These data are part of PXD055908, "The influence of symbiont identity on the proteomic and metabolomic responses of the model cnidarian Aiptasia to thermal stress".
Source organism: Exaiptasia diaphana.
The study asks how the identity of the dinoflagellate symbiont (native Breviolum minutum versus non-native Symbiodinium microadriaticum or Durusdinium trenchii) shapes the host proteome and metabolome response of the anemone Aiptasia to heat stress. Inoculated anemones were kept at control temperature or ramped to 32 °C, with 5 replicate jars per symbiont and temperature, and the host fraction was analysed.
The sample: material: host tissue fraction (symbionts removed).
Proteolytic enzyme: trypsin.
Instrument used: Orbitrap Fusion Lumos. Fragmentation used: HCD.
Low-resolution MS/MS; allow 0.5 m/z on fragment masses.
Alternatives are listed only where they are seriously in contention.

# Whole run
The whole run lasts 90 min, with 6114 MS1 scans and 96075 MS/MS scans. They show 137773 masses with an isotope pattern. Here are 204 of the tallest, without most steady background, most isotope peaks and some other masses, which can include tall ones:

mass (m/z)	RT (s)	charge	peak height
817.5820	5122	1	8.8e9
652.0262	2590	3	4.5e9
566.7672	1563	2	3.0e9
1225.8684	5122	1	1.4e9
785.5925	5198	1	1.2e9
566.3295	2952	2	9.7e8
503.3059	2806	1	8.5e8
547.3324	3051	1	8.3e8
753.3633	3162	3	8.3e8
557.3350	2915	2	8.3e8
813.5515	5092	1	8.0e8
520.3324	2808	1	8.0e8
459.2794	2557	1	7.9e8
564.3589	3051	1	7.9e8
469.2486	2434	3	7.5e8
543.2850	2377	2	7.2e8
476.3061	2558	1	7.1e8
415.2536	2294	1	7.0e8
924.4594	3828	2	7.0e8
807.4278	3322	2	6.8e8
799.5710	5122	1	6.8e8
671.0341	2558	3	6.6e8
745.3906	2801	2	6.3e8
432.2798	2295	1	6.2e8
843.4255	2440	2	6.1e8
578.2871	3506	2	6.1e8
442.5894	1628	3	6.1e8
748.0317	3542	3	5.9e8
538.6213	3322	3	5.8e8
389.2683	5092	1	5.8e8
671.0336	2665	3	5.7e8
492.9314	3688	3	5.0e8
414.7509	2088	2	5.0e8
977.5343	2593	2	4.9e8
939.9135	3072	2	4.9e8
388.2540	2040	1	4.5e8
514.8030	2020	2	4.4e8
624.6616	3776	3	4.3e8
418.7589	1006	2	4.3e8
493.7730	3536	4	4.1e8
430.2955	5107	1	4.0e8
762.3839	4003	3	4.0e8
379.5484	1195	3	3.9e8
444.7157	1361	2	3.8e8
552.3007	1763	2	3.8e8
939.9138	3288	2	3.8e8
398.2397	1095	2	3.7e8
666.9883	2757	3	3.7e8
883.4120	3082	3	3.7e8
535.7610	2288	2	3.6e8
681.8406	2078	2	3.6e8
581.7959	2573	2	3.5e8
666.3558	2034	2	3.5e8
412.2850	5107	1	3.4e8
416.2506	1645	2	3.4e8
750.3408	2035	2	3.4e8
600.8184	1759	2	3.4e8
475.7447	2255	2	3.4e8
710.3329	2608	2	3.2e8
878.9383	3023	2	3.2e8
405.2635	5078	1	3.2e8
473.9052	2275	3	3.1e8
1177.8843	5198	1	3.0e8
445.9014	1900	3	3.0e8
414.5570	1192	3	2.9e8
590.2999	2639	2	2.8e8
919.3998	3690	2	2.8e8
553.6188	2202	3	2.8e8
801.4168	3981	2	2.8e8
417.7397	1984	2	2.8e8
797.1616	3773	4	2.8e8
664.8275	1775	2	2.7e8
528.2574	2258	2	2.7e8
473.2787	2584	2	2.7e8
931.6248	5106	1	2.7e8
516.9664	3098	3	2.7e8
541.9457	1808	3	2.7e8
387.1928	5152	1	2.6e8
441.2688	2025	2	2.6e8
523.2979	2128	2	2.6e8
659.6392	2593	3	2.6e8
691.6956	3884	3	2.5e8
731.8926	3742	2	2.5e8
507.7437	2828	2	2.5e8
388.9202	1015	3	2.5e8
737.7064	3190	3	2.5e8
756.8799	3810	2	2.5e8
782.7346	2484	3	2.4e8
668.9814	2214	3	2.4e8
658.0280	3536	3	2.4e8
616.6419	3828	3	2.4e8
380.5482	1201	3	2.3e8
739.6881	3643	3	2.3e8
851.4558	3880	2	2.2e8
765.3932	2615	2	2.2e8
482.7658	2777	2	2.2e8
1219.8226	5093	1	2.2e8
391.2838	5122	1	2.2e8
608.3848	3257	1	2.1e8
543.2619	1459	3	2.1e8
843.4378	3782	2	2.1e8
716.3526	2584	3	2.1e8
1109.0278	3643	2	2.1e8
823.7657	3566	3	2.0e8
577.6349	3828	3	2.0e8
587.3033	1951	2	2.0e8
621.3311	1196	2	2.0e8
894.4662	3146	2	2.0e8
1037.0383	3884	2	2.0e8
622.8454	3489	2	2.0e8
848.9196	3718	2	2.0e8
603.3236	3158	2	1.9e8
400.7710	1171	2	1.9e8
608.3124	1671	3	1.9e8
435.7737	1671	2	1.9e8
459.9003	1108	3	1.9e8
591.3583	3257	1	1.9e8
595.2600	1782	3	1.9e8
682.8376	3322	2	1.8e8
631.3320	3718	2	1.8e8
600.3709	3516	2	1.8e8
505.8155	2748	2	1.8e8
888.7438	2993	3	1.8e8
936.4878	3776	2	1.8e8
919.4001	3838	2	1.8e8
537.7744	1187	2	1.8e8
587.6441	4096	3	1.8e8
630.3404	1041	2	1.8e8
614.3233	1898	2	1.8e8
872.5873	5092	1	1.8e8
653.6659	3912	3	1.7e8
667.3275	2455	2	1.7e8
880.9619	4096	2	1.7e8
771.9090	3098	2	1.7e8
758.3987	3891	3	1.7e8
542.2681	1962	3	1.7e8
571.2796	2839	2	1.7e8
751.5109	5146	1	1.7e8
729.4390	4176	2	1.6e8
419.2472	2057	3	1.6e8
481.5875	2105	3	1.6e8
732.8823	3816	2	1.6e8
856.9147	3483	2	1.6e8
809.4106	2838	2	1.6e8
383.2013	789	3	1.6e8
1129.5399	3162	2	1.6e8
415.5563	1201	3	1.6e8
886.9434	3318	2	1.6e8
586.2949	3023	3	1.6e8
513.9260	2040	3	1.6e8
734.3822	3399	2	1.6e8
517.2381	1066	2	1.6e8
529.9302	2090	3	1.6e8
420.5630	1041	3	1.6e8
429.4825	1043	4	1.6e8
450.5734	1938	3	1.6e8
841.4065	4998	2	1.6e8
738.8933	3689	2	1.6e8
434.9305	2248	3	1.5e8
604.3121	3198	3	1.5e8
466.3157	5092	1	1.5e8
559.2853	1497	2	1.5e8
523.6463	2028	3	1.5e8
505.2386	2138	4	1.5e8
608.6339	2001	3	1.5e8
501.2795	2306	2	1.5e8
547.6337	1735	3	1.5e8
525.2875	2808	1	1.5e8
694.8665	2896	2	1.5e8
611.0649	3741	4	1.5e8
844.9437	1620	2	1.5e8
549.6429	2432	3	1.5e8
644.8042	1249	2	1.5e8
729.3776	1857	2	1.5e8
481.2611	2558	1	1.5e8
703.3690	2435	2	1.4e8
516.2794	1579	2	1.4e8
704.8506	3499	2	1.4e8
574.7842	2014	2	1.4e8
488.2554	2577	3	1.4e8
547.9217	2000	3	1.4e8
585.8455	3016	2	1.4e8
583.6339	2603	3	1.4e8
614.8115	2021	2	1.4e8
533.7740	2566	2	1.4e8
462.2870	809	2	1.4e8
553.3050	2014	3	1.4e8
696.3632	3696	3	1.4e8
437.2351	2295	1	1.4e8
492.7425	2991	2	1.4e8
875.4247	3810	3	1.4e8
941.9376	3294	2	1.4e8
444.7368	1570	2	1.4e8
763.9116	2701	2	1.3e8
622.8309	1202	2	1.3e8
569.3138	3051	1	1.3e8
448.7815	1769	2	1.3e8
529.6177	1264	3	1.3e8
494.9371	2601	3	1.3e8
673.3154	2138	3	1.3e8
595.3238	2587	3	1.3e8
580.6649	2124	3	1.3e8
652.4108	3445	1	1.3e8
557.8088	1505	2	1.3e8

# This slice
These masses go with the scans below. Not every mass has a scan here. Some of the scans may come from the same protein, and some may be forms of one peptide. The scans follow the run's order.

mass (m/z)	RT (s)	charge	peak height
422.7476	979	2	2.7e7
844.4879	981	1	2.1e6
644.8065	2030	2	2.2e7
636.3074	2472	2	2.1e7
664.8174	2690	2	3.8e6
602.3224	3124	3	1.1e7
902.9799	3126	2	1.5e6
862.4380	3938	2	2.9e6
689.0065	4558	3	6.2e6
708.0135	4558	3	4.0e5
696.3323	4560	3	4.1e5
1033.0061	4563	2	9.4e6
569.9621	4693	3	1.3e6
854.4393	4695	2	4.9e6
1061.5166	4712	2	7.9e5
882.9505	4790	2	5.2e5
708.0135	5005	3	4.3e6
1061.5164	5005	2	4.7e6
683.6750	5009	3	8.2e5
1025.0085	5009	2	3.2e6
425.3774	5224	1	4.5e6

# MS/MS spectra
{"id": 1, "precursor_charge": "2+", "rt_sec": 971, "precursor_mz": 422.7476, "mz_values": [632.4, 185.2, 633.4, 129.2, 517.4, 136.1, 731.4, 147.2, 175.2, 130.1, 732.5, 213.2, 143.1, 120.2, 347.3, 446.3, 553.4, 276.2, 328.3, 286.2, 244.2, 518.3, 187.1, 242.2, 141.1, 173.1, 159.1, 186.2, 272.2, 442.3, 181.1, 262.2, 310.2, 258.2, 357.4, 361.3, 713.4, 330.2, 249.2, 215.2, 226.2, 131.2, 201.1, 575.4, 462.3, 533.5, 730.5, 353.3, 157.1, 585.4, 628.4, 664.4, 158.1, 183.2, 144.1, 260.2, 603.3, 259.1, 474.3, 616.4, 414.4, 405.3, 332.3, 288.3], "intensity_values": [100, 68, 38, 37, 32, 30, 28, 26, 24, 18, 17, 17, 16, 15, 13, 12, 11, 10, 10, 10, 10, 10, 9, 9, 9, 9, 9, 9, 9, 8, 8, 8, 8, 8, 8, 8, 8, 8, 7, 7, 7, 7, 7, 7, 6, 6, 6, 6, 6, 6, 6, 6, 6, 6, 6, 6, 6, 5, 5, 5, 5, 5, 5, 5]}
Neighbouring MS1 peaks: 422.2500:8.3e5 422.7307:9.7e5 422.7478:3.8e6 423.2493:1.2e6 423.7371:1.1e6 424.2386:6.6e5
Annotated peaks: 632.4 y6, 185.2 a2, 633.4 y6 M+1, 517.4 y5, 731.4 y7, 175.2 y1, 732.5 y7 M+1, 213.2 b2, 347.3 y3, 446.3 y4, 276.2 y2, 328.3 b3, 518.3 y5 M+1, 310.2 b3-H2O, 258.2 y2-H2O, 713.4 y7-H2O, 330.2 y3-NH3, 157.1 y1-H2O
Putative peptide: IVDAVATR
Posterior probability: 0.98
Source protein: Uncharacterized protein (A0A913X0D8)

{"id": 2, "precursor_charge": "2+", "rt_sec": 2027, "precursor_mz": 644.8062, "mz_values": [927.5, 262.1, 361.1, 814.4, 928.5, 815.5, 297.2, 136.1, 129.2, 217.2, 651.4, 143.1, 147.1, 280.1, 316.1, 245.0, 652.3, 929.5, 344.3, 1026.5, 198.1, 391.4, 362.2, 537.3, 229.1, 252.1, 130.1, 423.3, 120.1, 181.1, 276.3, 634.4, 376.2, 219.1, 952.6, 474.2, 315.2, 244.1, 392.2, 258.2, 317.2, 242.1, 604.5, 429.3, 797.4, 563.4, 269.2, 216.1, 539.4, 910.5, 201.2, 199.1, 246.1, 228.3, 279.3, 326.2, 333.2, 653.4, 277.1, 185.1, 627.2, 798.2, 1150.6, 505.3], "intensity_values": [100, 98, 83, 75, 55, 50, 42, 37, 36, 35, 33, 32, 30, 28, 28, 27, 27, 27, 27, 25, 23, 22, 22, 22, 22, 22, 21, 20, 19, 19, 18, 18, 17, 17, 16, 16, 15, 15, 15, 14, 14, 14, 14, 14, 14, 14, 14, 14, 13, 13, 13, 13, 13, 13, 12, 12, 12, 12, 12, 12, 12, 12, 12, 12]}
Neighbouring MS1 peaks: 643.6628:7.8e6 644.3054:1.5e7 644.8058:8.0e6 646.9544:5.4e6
Annotated peaks: 927.5 y7, 262.1 b2, 361.1 b3, 814.4 y6, 928.5 y7 M+1, 815.5 y6 M+1, 136.1 immonium Y, 129.2 y1-H2O, 651.4 y5, 147.1 y1, 245.0 b2-NH3, 1026.5 y8, 362.2 b3 M+1, 537.3 y4, 423.3 y3, 276.3 y2, 474.2 b4, 244.1 b2-H2O, 258.2 y2-H2O, 797.4 y6-NH3, 910.5 y7-NH3, 326.2 y5(2+), 333.2 a3
Putative peptide: M(+15.99)NVLYNNFEK selected as M+1
Posterior probability: 0.99
Source protein: Uncharacterized protein (A0A913X0D8)

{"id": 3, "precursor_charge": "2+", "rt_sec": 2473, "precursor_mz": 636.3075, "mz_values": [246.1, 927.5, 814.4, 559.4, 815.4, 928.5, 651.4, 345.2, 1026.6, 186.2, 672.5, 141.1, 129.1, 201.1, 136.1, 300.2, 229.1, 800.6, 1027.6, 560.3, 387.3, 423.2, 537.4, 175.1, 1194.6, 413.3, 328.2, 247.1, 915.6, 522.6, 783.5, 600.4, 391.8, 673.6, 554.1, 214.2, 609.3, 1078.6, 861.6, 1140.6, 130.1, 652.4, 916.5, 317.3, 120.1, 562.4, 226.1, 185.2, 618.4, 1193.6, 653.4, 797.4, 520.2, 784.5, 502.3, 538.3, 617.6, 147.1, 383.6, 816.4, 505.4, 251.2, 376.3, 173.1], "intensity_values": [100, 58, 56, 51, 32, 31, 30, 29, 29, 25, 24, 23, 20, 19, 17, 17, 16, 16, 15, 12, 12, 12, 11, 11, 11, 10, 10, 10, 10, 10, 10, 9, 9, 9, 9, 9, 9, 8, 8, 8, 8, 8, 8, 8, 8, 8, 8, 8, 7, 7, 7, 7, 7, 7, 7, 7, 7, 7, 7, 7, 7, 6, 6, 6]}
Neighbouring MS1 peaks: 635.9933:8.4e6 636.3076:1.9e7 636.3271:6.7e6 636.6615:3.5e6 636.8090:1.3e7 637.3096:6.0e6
Annotated peaks: 246.1 b2, 927.5 y7, 814.4 y6, 815.4 y6 M+1, 928.5 y7 M+1, 651.4 y5, 345.2 b3, 1026.6 y8, 129.1 y1-H2O, 136.1 immonium Y, 229.1 b2-NH3, 1027.6 y8 M+1, 423.2 y3, 537.4 y4, 328.2 b3-NH3, 1140.6 y9, 652.4 y5 M+1, 120.1 immonium F, 797.4 y6-NH3, 520.2 y4-NH3, 147.1 y1
Putative peptide: MNVLYNNFEK
Posterior probability: 0.99
Source protein: Uncharacterized protein (A0A913X0D8)

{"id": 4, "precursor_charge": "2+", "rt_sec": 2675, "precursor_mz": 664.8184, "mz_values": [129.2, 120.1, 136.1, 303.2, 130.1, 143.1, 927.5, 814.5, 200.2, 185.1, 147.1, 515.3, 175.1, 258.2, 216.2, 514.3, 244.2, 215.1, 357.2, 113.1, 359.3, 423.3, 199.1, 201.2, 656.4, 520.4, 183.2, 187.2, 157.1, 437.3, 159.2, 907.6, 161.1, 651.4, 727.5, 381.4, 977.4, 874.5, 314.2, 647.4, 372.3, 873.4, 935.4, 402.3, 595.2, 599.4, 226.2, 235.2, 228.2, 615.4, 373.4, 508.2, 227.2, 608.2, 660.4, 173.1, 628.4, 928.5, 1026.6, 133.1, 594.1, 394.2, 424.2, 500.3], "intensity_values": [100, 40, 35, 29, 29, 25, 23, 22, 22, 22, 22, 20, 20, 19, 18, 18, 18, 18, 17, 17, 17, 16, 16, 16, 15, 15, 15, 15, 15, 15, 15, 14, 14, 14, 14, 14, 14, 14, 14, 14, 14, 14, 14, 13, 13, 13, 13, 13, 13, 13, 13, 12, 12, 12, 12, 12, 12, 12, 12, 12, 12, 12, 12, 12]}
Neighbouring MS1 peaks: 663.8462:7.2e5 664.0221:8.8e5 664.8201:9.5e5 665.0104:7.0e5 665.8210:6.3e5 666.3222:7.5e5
Against scan 3, this peptide measures about 57.02 Da heavier. The peaks in common include that scan's y1, y3, y5, y6, y7 and y8. Moved by the same mass: scan 3's b2 to 303.2, b3 to 402.3.
Annotated peaks: 129.2 y1-H2O, 120.1 immonium F, 136.1 immonium Y, 303.2 b2, 927.5 y7, 814.5 y6, 147.1 y1, 515.3 b4, 258.2 y2-H2O, 423.3 y3, 161.1 a1, 651.4 y5, 402.3 b3, 660.4 b5-H2O, 928.5 y7 M+1, 1026.6 y8
Putative peptide: (+57.02)-MNVLYNNFEK
Posterior probability: 0.70
Alternative assignments: another sequence or form - 0.30
Source protein: Uncharacterized protein (A0A913X0D8), if the peptide is right

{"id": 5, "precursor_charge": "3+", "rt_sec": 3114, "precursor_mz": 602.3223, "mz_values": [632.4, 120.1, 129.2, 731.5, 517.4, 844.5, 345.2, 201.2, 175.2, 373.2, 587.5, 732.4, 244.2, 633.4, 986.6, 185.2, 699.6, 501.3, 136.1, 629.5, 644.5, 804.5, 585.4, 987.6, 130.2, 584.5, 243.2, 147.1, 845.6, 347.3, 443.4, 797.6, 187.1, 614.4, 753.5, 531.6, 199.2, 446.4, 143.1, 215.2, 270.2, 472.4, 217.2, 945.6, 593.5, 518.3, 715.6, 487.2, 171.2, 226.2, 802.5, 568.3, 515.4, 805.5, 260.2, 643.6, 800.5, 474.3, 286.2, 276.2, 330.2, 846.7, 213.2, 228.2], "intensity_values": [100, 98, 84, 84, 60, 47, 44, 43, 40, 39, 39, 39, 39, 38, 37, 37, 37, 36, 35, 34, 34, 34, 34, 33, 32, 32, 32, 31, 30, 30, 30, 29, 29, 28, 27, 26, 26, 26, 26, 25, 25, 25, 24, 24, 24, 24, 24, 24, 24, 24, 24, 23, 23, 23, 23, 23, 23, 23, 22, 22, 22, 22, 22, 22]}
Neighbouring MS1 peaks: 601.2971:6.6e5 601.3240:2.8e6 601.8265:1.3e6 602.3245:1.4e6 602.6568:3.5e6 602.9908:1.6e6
Relative to scan 1, the neutral mass is about 960.46 Da heavier. Shared peaks include scan 1's y1, y2, y3, y4, y5 and y7.
Annotated peaks: 632.4 y6 or b6, 120.1 immonium F, 731.5 y7, 517.4 y5, 844.5 y8, 175.2 y1, 373.2 b4-H2O, 587.5 y11(2+) or b11(2+), 732.4 y7 M+1, 244.2 b3, 501.3 b5-H2O, 845.6 y8 M+1, 347.3 y3, 187.1 b2, 614.4 b6-H2O or y6-H2O, 446.4 y4, 472.4 b9-H2O(2+) or y13(3+), 518.3 y5 M+1, 487.2 y9(2+), 226.2 b3-H2O, 276.2 y2
Putative peptide: EGGFQLSNKIVDAVATR
Posterior probability: 0.99
Source protein: Uncharacterized protein (A0A913X0D8)

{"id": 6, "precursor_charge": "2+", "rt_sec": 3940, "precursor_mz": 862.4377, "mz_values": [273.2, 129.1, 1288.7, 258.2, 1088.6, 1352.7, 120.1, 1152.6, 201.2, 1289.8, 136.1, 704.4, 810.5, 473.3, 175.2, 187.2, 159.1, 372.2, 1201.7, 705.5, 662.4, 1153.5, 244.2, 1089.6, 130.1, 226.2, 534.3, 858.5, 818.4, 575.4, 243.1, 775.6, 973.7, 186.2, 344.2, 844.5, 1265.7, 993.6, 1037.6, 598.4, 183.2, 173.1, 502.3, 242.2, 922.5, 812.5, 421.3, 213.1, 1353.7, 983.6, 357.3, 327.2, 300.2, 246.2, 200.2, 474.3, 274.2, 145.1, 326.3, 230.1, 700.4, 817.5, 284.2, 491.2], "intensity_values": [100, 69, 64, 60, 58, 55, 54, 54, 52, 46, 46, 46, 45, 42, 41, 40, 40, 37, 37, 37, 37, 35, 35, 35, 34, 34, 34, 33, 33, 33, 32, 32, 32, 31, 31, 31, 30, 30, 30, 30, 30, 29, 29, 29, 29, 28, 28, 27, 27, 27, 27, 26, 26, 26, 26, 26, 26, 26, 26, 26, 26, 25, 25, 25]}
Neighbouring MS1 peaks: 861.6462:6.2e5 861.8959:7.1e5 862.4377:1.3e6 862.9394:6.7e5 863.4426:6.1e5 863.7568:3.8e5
Annotated peaks: 273.2 b3, 1352.7 y11, 120.1 immonium F, 1152.6 y9, 175.2 y1, 372.2 b4, 662.4 y5, 1153.5 y9 M+1, 534.3 y4, 775.6 y6, 344.2 a4, 1265.7 y10, 1037.6 y8, 922.5 y7, 421.3 y3, 1353.7 y11 M+1, 274.2 y2, 145.1 b2
Putative peptide: SGQVSLDDFIQIM(+15.99)VR
Posterior probability: 0.99
Source protein: Uncharacterized protein (A0A913X0D8)

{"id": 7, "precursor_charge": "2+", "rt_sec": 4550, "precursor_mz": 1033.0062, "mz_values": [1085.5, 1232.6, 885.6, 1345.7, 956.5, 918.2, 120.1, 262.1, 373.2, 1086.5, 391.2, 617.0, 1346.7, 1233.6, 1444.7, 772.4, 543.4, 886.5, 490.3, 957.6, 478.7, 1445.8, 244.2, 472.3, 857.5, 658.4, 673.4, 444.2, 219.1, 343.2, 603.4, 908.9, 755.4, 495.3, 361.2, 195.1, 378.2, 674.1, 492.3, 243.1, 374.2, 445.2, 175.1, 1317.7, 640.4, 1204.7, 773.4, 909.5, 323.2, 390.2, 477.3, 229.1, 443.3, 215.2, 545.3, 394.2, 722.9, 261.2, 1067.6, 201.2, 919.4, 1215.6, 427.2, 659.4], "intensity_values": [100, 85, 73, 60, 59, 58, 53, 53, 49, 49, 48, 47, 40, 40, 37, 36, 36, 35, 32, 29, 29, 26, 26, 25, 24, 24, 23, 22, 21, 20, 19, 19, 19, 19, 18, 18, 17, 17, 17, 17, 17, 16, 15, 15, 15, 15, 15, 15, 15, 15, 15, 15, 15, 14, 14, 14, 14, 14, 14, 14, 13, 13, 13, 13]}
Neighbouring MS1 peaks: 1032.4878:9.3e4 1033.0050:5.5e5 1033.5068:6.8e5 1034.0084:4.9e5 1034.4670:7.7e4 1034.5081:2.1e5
Annotated peaks: 1085.5 b10, 1232.6 b11, 885.6 b8, 1345.7 b12, 956.5 b9, 918.2 b16(2+), 120.1 immonium F, 1086.5 b10 M+1, 617.0 b11(2+), 1346.7 b12 M+1, 1233.6 b11 M+1, 1444.7 b13, 772.4 b7, 543.4 b10(2+), 886.5 b8 M+1, 957.6 b9 M+1, 1445.8 b13 M+1, 857.5 a8, 658.4 b6, 673.4 b12(2+), 755.4 b7-NH3, 495.3 b5, 361.2 y3-NH3, 195.1 b2, 378.2 y3, 492.3 y4, 1317.7 a12, 640.4 b6-H2O, 773.4 b7 M+1, 323.2 b3, 477.3 b5-H2O, 394.2 b4, 1067.6 b10-H2O, 1215.6 b11-NH3, 659.4 b6 M+1
Putative peptide: HGQATYNLAEFLVENM(+15.99)VL
Posterior probability: 0.99
Source protein: Uncharacterized protein (A0A913X0D8)

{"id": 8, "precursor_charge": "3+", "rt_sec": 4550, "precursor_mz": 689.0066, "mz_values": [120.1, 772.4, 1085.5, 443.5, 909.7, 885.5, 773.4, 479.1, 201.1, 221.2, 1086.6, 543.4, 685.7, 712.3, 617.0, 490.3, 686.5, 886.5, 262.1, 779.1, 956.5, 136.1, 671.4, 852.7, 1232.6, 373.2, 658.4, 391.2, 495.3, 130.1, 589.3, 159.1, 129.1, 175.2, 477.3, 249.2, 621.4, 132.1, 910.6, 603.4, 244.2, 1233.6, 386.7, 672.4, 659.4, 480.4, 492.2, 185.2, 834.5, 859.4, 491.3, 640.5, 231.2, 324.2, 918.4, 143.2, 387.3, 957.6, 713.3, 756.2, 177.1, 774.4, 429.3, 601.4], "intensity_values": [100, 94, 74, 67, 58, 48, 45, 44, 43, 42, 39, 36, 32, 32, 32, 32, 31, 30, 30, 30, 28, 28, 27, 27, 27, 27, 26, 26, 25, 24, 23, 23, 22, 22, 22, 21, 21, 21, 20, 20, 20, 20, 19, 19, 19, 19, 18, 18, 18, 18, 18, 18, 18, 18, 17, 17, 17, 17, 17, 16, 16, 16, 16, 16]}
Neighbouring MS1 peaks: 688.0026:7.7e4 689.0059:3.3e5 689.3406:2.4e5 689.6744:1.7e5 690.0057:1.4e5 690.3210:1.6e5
Same neutral mass as scan 7, at another charge and at about the same time. Recurring here: scan 7's b8, b9, b10, b10(2+), b11, b11(2+), b16(2+) and y4.
Annotated peaks: 120.1 immonium F, 772.4 b7, 1085.5 b10, 443.5 b8(2+), 885.5 b8, 773.4 b7 M+1, 479.1 b9(2+), 1086.6 b10 M+1, 543.4 b10(2+), 617.0 b11(2+), 886.5 b8 M+1, 956.5 b9, 136.1 immonium Y, 1232.6 b11, 658.4 b6, 495.3 b5, 477.3 b5-H2O, 621.4 y5, 132.1 y1, 1233.6 b11 M+1, 386.7 b7(2+), 492.2 y4, 231.2 y2, 918.4 b16(2+), 957.6 b9 M+1, 177.1 b2-H2O
Putative peptide: HGQATYNLAEFLVENM(+15.99)VL
Posterior probability: 0.99
Source protein: Uncharacterized protein (A0A913X0D8)

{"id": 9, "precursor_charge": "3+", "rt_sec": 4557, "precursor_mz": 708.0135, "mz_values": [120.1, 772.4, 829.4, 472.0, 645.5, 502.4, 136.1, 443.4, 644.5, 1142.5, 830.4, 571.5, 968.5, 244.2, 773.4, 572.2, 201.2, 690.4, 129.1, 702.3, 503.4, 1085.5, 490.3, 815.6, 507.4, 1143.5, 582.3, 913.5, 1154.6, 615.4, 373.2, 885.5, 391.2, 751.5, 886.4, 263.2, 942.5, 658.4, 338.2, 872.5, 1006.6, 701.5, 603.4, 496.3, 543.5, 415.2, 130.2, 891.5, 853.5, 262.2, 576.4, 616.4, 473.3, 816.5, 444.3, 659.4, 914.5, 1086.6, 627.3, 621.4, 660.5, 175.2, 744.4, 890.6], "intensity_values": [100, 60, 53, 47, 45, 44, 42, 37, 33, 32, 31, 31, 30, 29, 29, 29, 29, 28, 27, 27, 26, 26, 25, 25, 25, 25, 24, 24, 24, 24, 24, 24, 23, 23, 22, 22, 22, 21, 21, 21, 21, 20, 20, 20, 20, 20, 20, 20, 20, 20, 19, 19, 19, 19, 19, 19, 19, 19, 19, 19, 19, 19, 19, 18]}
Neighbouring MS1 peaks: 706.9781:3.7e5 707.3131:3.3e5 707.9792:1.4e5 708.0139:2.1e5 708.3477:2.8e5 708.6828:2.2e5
Annotated peaks: -
Putative peptide: unknown

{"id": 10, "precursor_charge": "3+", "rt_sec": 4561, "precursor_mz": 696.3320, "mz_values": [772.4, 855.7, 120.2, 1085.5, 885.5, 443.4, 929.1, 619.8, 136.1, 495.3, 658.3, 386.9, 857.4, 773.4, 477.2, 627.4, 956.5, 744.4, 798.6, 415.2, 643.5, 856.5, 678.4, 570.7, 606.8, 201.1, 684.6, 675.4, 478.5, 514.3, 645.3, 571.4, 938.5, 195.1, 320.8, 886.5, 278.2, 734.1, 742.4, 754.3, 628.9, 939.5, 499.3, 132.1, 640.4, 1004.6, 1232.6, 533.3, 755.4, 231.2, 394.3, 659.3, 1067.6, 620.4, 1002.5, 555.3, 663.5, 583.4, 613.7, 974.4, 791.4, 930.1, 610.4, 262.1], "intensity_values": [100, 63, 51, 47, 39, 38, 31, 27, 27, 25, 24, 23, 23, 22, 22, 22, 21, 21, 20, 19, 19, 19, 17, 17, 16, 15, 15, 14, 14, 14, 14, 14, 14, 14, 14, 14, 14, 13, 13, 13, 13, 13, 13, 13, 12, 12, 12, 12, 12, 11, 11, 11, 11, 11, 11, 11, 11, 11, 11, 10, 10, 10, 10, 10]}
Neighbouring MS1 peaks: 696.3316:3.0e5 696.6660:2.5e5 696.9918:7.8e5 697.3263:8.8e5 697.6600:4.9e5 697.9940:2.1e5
Against scan 8, this peptide measures about 21.98 Da heavier. Shared peaks include that scan's b7(2+), b8, b8(2+), b9, b10, b11, y1 and y2. Shifted by that mass, divided by the ion's charge: scan 8's b16(2+) to 929.1.
Annotated peaks: 772.4 b7, 855.7 b15(2+), 120.2 immonium F, 1085.5 b10, 885.5 b8, 443.4 b8(2+), 929.1 b16(2+), 136.1 immonium Y, 495.3 b5, 658.3 b6, 386.9 b7(2+), 773.4 b7 M+1, 477.2 b5-H2O, 956.5 b9, 744.4 a7, 798.6 b14(2+), 938.5 b9-H2O, 195.1 b2, 886.5 b8 M+1, 742.4 y6, 754.3 b7-H2O, 132.1 y1, 640.4 b6-H2O, 1232.6 b11, 231.2 y2, 394.3 b4, 659.3 b6 M+1, 1067.6 b10-H2O, 1002.5 y8
Putative peptide: HGQATYNLAEFLVENM(+15.99)VL + a sodium ion in place of a proton (+21.982 Da) (site open)
Posterior probability: 0.90
Source protein: Uncharacterized protein (A0A913X0D8)

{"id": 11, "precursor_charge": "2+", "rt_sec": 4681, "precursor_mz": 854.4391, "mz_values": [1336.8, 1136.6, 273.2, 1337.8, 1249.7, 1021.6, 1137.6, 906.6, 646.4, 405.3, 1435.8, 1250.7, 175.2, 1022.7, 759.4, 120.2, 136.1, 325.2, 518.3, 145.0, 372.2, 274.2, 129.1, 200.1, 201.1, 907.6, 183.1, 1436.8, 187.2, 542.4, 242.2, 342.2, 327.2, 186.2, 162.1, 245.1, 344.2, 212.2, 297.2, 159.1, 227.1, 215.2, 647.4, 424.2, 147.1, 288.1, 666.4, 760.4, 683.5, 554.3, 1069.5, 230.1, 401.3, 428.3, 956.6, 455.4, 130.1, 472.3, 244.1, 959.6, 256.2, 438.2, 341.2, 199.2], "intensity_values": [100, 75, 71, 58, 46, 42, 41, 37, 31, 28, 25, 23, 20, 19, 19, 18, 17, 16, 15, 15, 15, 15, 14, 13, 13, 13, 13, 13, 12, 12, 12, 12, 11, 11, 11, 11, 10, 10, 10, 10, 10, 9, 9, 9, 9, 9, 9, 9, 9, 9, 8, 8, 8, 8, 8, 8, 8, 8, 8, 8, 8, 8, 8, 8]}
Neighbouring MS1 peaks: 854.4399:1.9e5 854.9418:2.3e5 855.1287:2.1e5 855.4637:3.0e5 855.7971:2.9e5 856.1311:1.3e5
Relative to scan 6, this peptide measures about 16.00 Da lighter. Shared peaks include that scan's b2, b3, b4, y1 and y2. Shifted by that mass: scan 6's y3 to 405.3, y4 to 518.3, y5 to 646.4, y6 to 759.4, y7 to 906.6.
Annotated peaks: 1336.8 y11, 1136.6 y9, 273.2 b3, 1337.8 y11 M+1, 1249.7 y10, 1021.6 y8, 1137.6 y9 M+1, 906.6 y7, 646.4 y5, 405.3 y3, 1435.8 y12, 1250.7 y10 M+1, 175.2 y1, 1022.7 y8 M+1, 759.4 y6, 120.2 immonium F, 518.3 y4, 145.0 b2, 372.2 b4, 274.2 y2, 907.6 y7 M+1, 1436.8 y12 M+1, 245.1 a3, 344.2 a4, 647.4 y5 M+1, 760.4 y6 M+1, 554.3 b6-H2O, 256.2 b3-NH3
Putative peptide: SGQVSLDDFIQIMVR
Posterior probability: 0.99
Source protein: Uncharacterized protein (A0A913X0D8)

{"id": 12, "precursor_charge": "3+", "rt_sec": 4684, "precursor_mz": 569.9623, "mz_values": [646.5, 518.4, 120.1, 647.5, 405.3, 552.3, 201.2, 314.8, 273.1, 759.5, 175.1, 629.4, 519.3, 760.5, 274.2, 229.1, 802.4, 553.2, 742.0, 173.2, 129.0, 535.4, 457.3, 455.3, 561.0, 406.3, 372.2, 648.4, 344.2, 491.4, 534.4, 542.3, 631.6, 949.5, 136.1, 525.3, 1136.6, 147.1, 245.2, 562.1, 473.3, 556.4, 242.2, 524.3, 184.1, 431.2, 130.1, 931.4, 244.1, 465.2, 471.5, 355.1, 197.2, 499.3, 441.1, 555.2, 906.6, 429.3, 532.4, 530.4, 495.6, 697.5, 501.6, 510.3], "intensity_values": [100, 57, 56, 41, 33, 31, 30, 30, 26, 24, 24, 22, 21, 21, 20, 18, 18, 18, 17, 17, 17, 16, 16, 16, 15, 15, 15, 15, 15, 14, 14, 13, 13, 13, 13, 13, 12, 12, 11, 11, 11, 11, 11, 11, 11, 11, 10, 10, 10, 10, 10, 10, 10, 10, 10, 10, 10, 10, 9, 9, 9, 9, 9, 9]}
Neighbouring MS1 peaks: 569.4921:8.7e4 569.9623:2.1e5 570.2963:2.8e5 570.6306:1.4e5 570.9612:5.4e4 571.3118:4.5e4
Same neutral mass as scan 11, at another charge and at about the same time. Recurring here: scan 11's y1, y2, y3, y4, y5, y6, y7 and y9.
Annotated peaks: 646.5 y5, 518.4 y4, 120.1 immonium F, 647.5 y5 M+1, 405.3 y3, 273.1 b3, 759.5 y6, 175.1 y1, 519.3 y4 M+1, 274.2 y2, 802.4 b8, 372.2 b4, 344.2 b7(2+) or a4, 949.5 b9, 1136.6 y9, 245.2 a3, 431.2 a5, 931.4 b9-H2O, 355.1 b4-NH3, 906.6 y7
Putative peptide: SGQVSLDDFIQIMVR
Posterior probability: 0.99
Source protein: Uncharacterized protein (A0A913X0D8)

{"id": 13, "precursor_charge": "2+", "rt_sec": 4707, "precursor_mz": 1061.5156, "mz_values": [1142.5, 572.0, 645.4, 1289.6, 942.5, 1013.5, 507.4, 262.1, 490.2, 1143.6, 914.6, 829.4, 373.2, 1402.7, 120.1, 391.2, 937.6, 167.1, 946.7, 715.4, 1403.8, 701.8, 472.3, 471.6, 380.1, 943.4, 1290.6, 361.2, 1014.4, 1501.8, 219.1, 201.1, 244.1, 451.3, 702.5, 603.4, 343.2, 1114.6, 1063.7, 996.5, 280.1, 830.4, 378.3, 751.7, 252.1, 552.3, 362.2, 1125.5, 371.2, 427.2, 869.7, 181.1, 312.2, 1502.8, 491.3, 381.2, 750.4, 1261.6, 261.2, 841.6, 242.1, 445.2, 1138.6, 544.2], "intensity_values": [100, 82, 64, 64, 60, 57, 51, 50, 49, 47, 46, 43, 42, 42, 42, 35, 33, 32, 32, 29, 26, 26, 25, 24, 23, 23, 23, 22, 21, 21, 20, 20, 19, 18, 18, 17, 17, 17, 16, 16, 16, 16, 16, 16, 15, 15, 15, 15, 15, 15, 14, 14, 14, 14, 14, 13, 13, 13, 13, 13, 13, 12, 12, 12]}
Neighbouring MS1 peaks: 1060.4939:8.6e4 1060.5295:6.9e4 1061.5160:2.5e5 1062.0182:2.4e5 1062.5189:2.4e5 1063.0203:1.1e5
Against scan 8, this peptide measures about 57.02 Da heavier. Moved by the same mass: scan 8's b5 to 552.3, b6 to 715.4, b7 to 829.4, b8 to 942.5, b9 to 1013.5.
Annotated peaks: 1142.5 b10, 572.0 b10(2+), 645.4 b11(2+), 1289.6 b11, 942.5 b8, 1013.5 b9, 507.4 b9(2+), 1143.6 b10 M+1, 829.4 b7, 1402.7 b12, 120.1 immonium F, 167.1 a1, 946.7 b16(2+), 715.4 b6, 1403.8 b12 M+1, 380.1 b3, 943.4 b8 M+1, 1290.6 b11 M+1, 1014.4 b9 M+1, 1501.8 b13, 451.3 b4, 603.4 y5-H2O, 1114.6 a10, 996.5 b9-NH3, 830.4 b7 M+1, 378.3 y3, 252.1 b2, 552.3 b5, 1125.5 b10-NH3, 1502.8 b13 M+1, 1261.6 a11
Putative peptide: H(+57.02)GQATYNLAEFLVENM(+15.99)VL
Posterior probability: 0.55
Alternative assignments: (+57.02)-HGQATYNLAEFLVENM(+15.99)VL - 0.15; another sequence or form - 0.30
Source protein: Uncharacterized protein (A0A913X0D8), if the peptide is right

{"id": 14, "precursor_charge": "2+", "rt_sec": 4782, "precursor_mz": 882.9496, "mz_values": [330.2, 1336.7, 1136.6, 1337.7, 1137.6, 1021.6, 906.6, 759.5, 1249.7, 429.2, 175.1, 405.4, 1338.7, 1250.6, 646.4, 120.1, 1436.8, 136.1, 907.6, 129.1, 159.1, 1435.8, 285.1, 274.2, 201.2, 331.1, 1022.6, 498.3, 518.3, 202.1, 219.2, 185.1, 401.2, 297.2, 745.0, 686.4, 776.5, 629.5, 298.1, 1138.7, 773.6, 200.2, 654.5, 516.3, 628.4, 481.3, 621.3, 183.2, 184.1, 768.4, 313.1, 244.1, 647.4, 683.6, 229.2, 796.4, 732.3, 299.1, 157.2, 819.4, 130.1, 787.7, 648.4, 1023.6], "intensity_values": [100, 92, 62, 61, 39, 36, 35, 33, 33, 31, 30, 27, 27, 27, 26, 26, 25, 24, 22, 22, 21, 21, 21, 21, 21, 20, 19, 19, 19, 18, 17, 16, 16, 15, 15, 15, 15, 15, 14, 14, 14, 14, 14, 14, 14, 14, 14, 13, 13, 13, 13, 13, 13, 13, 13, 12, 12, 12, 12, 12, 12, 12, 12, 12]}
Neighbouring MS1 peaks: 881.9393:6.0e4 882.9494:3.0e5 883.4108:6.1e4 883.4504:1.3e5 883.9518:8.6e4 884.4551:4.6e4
Compared with scan 12, this peptide measures about 57.02 Da heavier. The peaks in common include scan 12's y1, y2, y3, y4, y5, y6, y7 and y9. Moved by the same mass: that scan's b3 to 330.2, b4 to 429.2.
Annotated peaks: 330.2 b3, 1336.7 y11, 1136.6 y9, 1337.7 y11 M+1, 1137.6 y9 M+1, 1021.6 y8, 906.6 y7, 759.5 y6, 1249.7 y10, 429.2 b4, 175.1 y1, 405.4 y3, 1250.6 y10 M+1, 646.4 y5, 120.1 immonium F, 907.6 y7 M+1, 1435.8 y12, 274.2 y2, 1022.6 y8 M+1, 498.3 b5-H2O, 518.3 y4, 202.1 b2, 401.2 a4, 516.3 b5, 628.4 y5-H2O, 313.1 b3-NH3, 647.4 y5 M+1, 157.2 y1-H2O
Putative peptide: (+57.02)-SGQVSLDDFIQIMVR
Posterior probability: 0.75
Alternative assignments: another sequence or form - 0.25
Source protein: Uncharacterized protein (A0A913X0D8), if the peptide is right

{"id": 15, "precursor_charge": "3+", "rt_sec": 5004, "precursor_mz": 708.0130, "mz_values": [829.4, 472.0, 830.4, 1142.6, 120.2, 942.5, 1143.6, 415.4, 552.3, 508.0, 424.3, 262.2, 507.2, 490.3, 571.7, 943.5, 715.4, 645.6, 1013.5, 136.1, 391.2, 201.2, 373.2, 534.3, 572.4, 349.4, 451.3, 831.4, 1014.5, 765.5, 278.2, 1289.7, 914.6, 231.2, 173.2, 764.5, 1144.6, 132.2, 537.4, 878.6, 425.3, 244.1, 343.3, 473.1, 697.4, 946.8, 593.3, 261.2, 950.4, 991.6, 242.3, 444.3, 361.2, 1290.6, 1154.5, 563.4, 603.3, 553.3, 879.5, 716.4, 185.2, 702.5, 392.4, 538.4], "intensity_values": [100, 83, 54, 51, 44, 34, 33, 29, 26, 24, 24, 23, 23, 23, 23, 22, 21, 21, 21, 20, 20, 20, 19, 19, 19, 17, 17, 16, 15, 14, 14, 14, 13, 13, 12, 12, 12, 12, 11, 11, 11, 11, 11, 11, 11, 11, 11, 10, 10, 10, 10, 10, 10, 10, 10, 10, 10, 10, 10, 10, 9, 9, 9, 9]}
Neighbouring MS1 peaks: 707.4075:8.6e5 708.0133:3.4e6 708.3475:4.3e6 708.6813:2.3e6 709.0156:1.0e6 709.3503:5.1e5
Annotated peaks: 829.4 b7, 472.0 b8(2+), 830.4 b7 M+1, 1142.6 b10, 120.2 immonium F, 942.5 b8, 1143.6 b10 M+1, 415.4 b7(2+), 552.3 b5, 507.2 b9(2+), 571.7 b10(2+), 943.5 b8 M+1, 715.4 b6, 645.6 b11(2+), 1013.5 b9, 136.1 immonium Y, 534.3 b5-H2O, 451.3 b4, 1014.5 b9 M+1, 1289.7 b11, 231.2 y2, 132.2 y1, 697.4 b6-H2O, 946.8 b16(2+), 1290.6 b11 M+1, 603.3 y5-H2O, 553.3 b5 M+1, 716.4 b6 M+1
Putative peptide: (+57.02)-HGQATYNLAEFLVENM(+15.99)VL
Posterior probability: 0.45
Alternative assignments: H(+57.02)GQATYNLAEFLVENM(+15.99)VL - 0.25; another sequence or form - 0.30
Source protein: Uncharacterized protein (A0A913X0D8), if the peptide is right

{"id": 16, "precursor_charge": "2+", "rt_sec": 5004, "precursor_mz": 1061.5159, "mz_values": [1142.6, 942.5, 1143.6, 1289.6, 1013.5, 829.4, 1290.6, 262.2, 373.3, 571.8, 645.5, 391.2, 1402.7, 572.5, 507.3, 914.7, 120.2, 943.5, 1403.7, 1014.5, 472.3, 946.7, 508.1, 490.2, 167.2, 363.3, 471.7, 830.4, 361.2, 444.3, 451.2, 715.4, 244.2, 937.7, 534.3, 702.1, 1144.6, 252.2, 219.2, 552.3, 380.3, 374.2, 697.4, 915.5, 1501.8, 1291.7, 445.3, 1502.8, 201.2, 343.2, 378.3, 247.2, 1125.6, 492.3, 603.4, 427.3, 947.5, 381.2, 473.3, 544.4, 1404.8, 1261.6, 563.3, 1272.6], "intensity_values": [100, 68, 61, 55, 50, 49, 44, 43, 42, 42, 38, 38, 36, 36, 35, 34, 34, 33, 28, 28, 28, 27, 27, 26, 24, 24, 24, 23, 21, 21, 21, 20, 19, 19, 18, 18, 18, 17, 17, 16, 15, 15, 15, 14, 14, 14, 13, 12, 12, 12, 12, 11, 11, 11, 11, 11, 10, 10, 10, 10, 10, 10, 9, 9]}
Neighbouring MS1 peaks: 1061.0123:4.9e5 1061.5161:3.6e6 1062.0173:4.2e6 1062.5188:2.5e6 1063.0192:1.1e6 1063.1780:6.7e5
Annotated peaks: 1142.6 b10, 942.5 b8, 1143.6 b10 M+1, 1289.6 b11, 1013.5 b9, 829.4 b7, 1290.6 b11 M+1, 571.8 b10(2+), 645.5 b11(2+), 1402.7 b12, 507.3 b9(2+), 120.2 immonium F, 943.5 b8 M+1, 1403.7 b12 M+1, 1014.5 b9 M+1, 946.7 b16(2+), 167.2 a1, 363.3 b3-NH3, 830.4 b7 M+1, 361.2 y3-NH3, 451.2 b4, 715.4 b6, 534.3 b5-H2O, 702.1 b12(2+), 252.2 b2, 552.3 b5, 380.3 b3, 697.4 b6-H2O, 1501.8 b13, 1502.8 b13 M+1, 378.3 y3, 1125.6 b10-NH3, 492.3 y4, 603.4 y5-H2O, 1261.6 a11, 1272.6 b11-NH3
Putative peptide: H(+57.02)GQATYNLAEFLVENM(+15.99)VL
Posterior probability: 0.35
Alternative assignments: (+57.02)-HGQATYNLAEFLVENM(+15.99)VL - 0.35; another sequence or form - 0.30
Source protein: Uncharacterized protein (A0A913X0D8), if the peptide is right

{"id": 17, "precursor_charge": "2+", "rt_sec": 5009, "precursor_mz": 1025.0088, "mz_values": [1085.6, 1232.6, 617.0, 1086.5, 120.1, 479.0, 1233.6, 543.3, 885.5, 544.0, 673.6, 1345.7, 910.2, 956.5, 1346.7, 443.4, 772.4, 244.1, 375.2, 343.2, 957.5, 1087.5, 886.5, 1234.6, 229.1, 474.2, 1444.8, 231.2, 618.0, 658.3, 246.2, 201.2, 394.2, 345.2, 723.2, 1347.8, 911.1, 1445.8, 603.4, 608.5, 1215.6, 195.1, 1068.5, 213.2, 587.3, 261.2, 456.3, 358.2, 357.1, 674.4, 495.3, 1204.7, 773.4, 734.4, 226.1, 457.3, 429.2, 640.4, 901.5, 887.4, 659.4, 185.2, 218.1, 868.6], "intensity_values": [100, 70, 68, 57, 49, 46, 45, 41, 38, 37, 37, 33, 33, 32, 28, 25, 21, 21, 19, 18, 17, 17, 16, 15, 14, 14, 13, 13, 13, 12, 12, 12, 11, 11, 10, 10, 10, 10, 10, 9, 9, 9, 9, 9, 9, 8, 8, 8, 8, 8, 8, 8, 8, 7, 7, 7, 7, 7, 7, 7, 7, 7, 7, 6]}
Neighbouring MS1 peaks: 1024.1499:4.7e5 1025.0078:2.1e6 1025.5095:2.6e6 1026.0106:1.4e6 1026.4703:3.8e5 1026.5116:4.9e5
Compared with scan 7, this peptide measures about 15.99 Da lighter. Shared peaks include scan 7's b9, b10, b10(2+), b11, b11(2+), b12, b12(2+) and b13. Moved by the same mass, divided by the ion's charge: scan 7's b16(2+) to 910.2.
Annotated peaks: 1085.6 b10, 1232.6 b11, 617.0 b11(2+), 1086.5 b10 M+1, 120.1 immonium F, 479.0 b9(2+), 1233.6 b11 M+1, 543.3 b10(2+), 885.5 b8, 673.6 b12(2+), 1345.7 b12, 910.2 b16(2+), 956.5 b9, 1346.7 b12 M+1, 772.4 b7, 957.5 b9 M+1, 886.5 b8 M+1, 1444.8 b13, 231.2 y2, 658.3 b6, 394.2 b4, 345.2 y3-NH3, 723.2 b13(2+), 1445.8 b13 M+1, 1215.6 b11-NH3, 195.1 b2, 1068.5 b10-NH3, 213.2 y2-H2O, 587.3 y5-H2O, 495.3 b5, 1204.7 a11, 773.4 b7 M+1, 640.4 b6-H2O, 868.6 b8-NH3
Putative peptide: HGQATYNLAEFLVENMVL
Posterior probability: 0.99
Source protein: Uncharacterized protein (A0A913X0D8)

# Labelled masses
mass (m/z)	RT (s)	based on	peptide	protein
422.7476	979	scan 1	IVDAVATR	Uncharacterized protein (A0A913X0D8)
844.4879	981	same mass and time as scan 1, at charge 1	IVDAVATR	Uncharacterized protein (A0A913X0D8)
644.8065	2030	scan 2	M(+15.99)NVLYNNFEK selected as M+1	Uncharacterized protein (A0A913X0D8)
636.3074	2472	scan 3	MNVLYNNFEK	Uncharacterized protein (A0A913X0D8)
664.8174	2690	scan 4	(+57.02)-MNVLYNNFEK (uncertain)	Uncharacterized protein (A0A913X0D8), if the peptide is right
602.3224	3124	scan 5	EGGFQLSNKIVDAVATR	Uncharacterized protein (A0A913X0D8)
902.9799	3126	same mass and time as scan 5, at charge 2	EGGFQLSNKIVDAVATR	Uncharacterized protein (A0A913X0D8)
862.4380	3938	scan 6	SGQVSLDDFIQIM(+15.99)VR	Uncharacterized protein (A0A913X0D8)
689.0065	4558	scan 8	HGQATYNLAEFLVENM(+15.99)VL	Uncharacterized protein (A0A913X0D8)
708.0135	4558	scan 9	unassigned	-
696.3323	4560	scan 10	HGQATYNLAEFLVENM(+15.99)VL with a sodium ion in place of a proton (+21.982 Da); the site is not settled	Uncharacterized protein (A0A913X0D8)
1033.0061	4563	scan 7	HGQATYNLAEFLVENM(+15.99)VL	Uncharacterized protein (A0A913X0D8)
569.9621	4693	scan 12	SGQVSLDDFIQIMVR	Uncharacterized protein (A0A913X0D8)
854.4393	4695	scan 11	SGQVSLDDFIQIMVR	Uncharacterized protein (A0A913X0D8)
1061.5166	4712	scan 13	H(+57.02)GQATYNLAEFLVENM(+15.99)VL (uncertain)	Uncharacterized protein (A0A913X0D8), if the peptide is right
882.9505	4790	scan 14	(+57.02)-SGQVSLDDFIQIMVR (uncertain)	Uncharacterized protein (A0A913X0D8), if the peptide is right
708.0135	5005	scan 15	(+57.02)-HGQATYNLAEFLVENM(+15.99)VL (only a guess)	Uncharacterized protein (A0A913X0D8), if the peptide is right
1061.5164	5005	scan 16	H(+57.02)GQATYNLAEFLVENM(+15.99)VL (only a guess)	Uncharacterized protein (A0A913X0D8), if the peptide is right
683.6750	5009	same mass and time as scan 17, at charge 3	HGQATYNLAEFLVENMVL	Uncharacterized protein (A0A913X0D8)
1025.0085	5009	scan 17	HGQATYNLAEFLVENMVL	Uncharacterized protein (A0A913X0D8)
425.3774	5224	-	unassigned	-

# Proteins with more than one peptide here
- Scans 1, 2, 3, 5, 6, 7, 8, 10, 11, 12 and 17: 5 peptides of Uncharacterized protein (A0A913X0D8). These scans cover residues 599-615, 620-644 and 648-665 of its 665 residues. Scans 4, 13, 14, 15 and 16 may belong here too.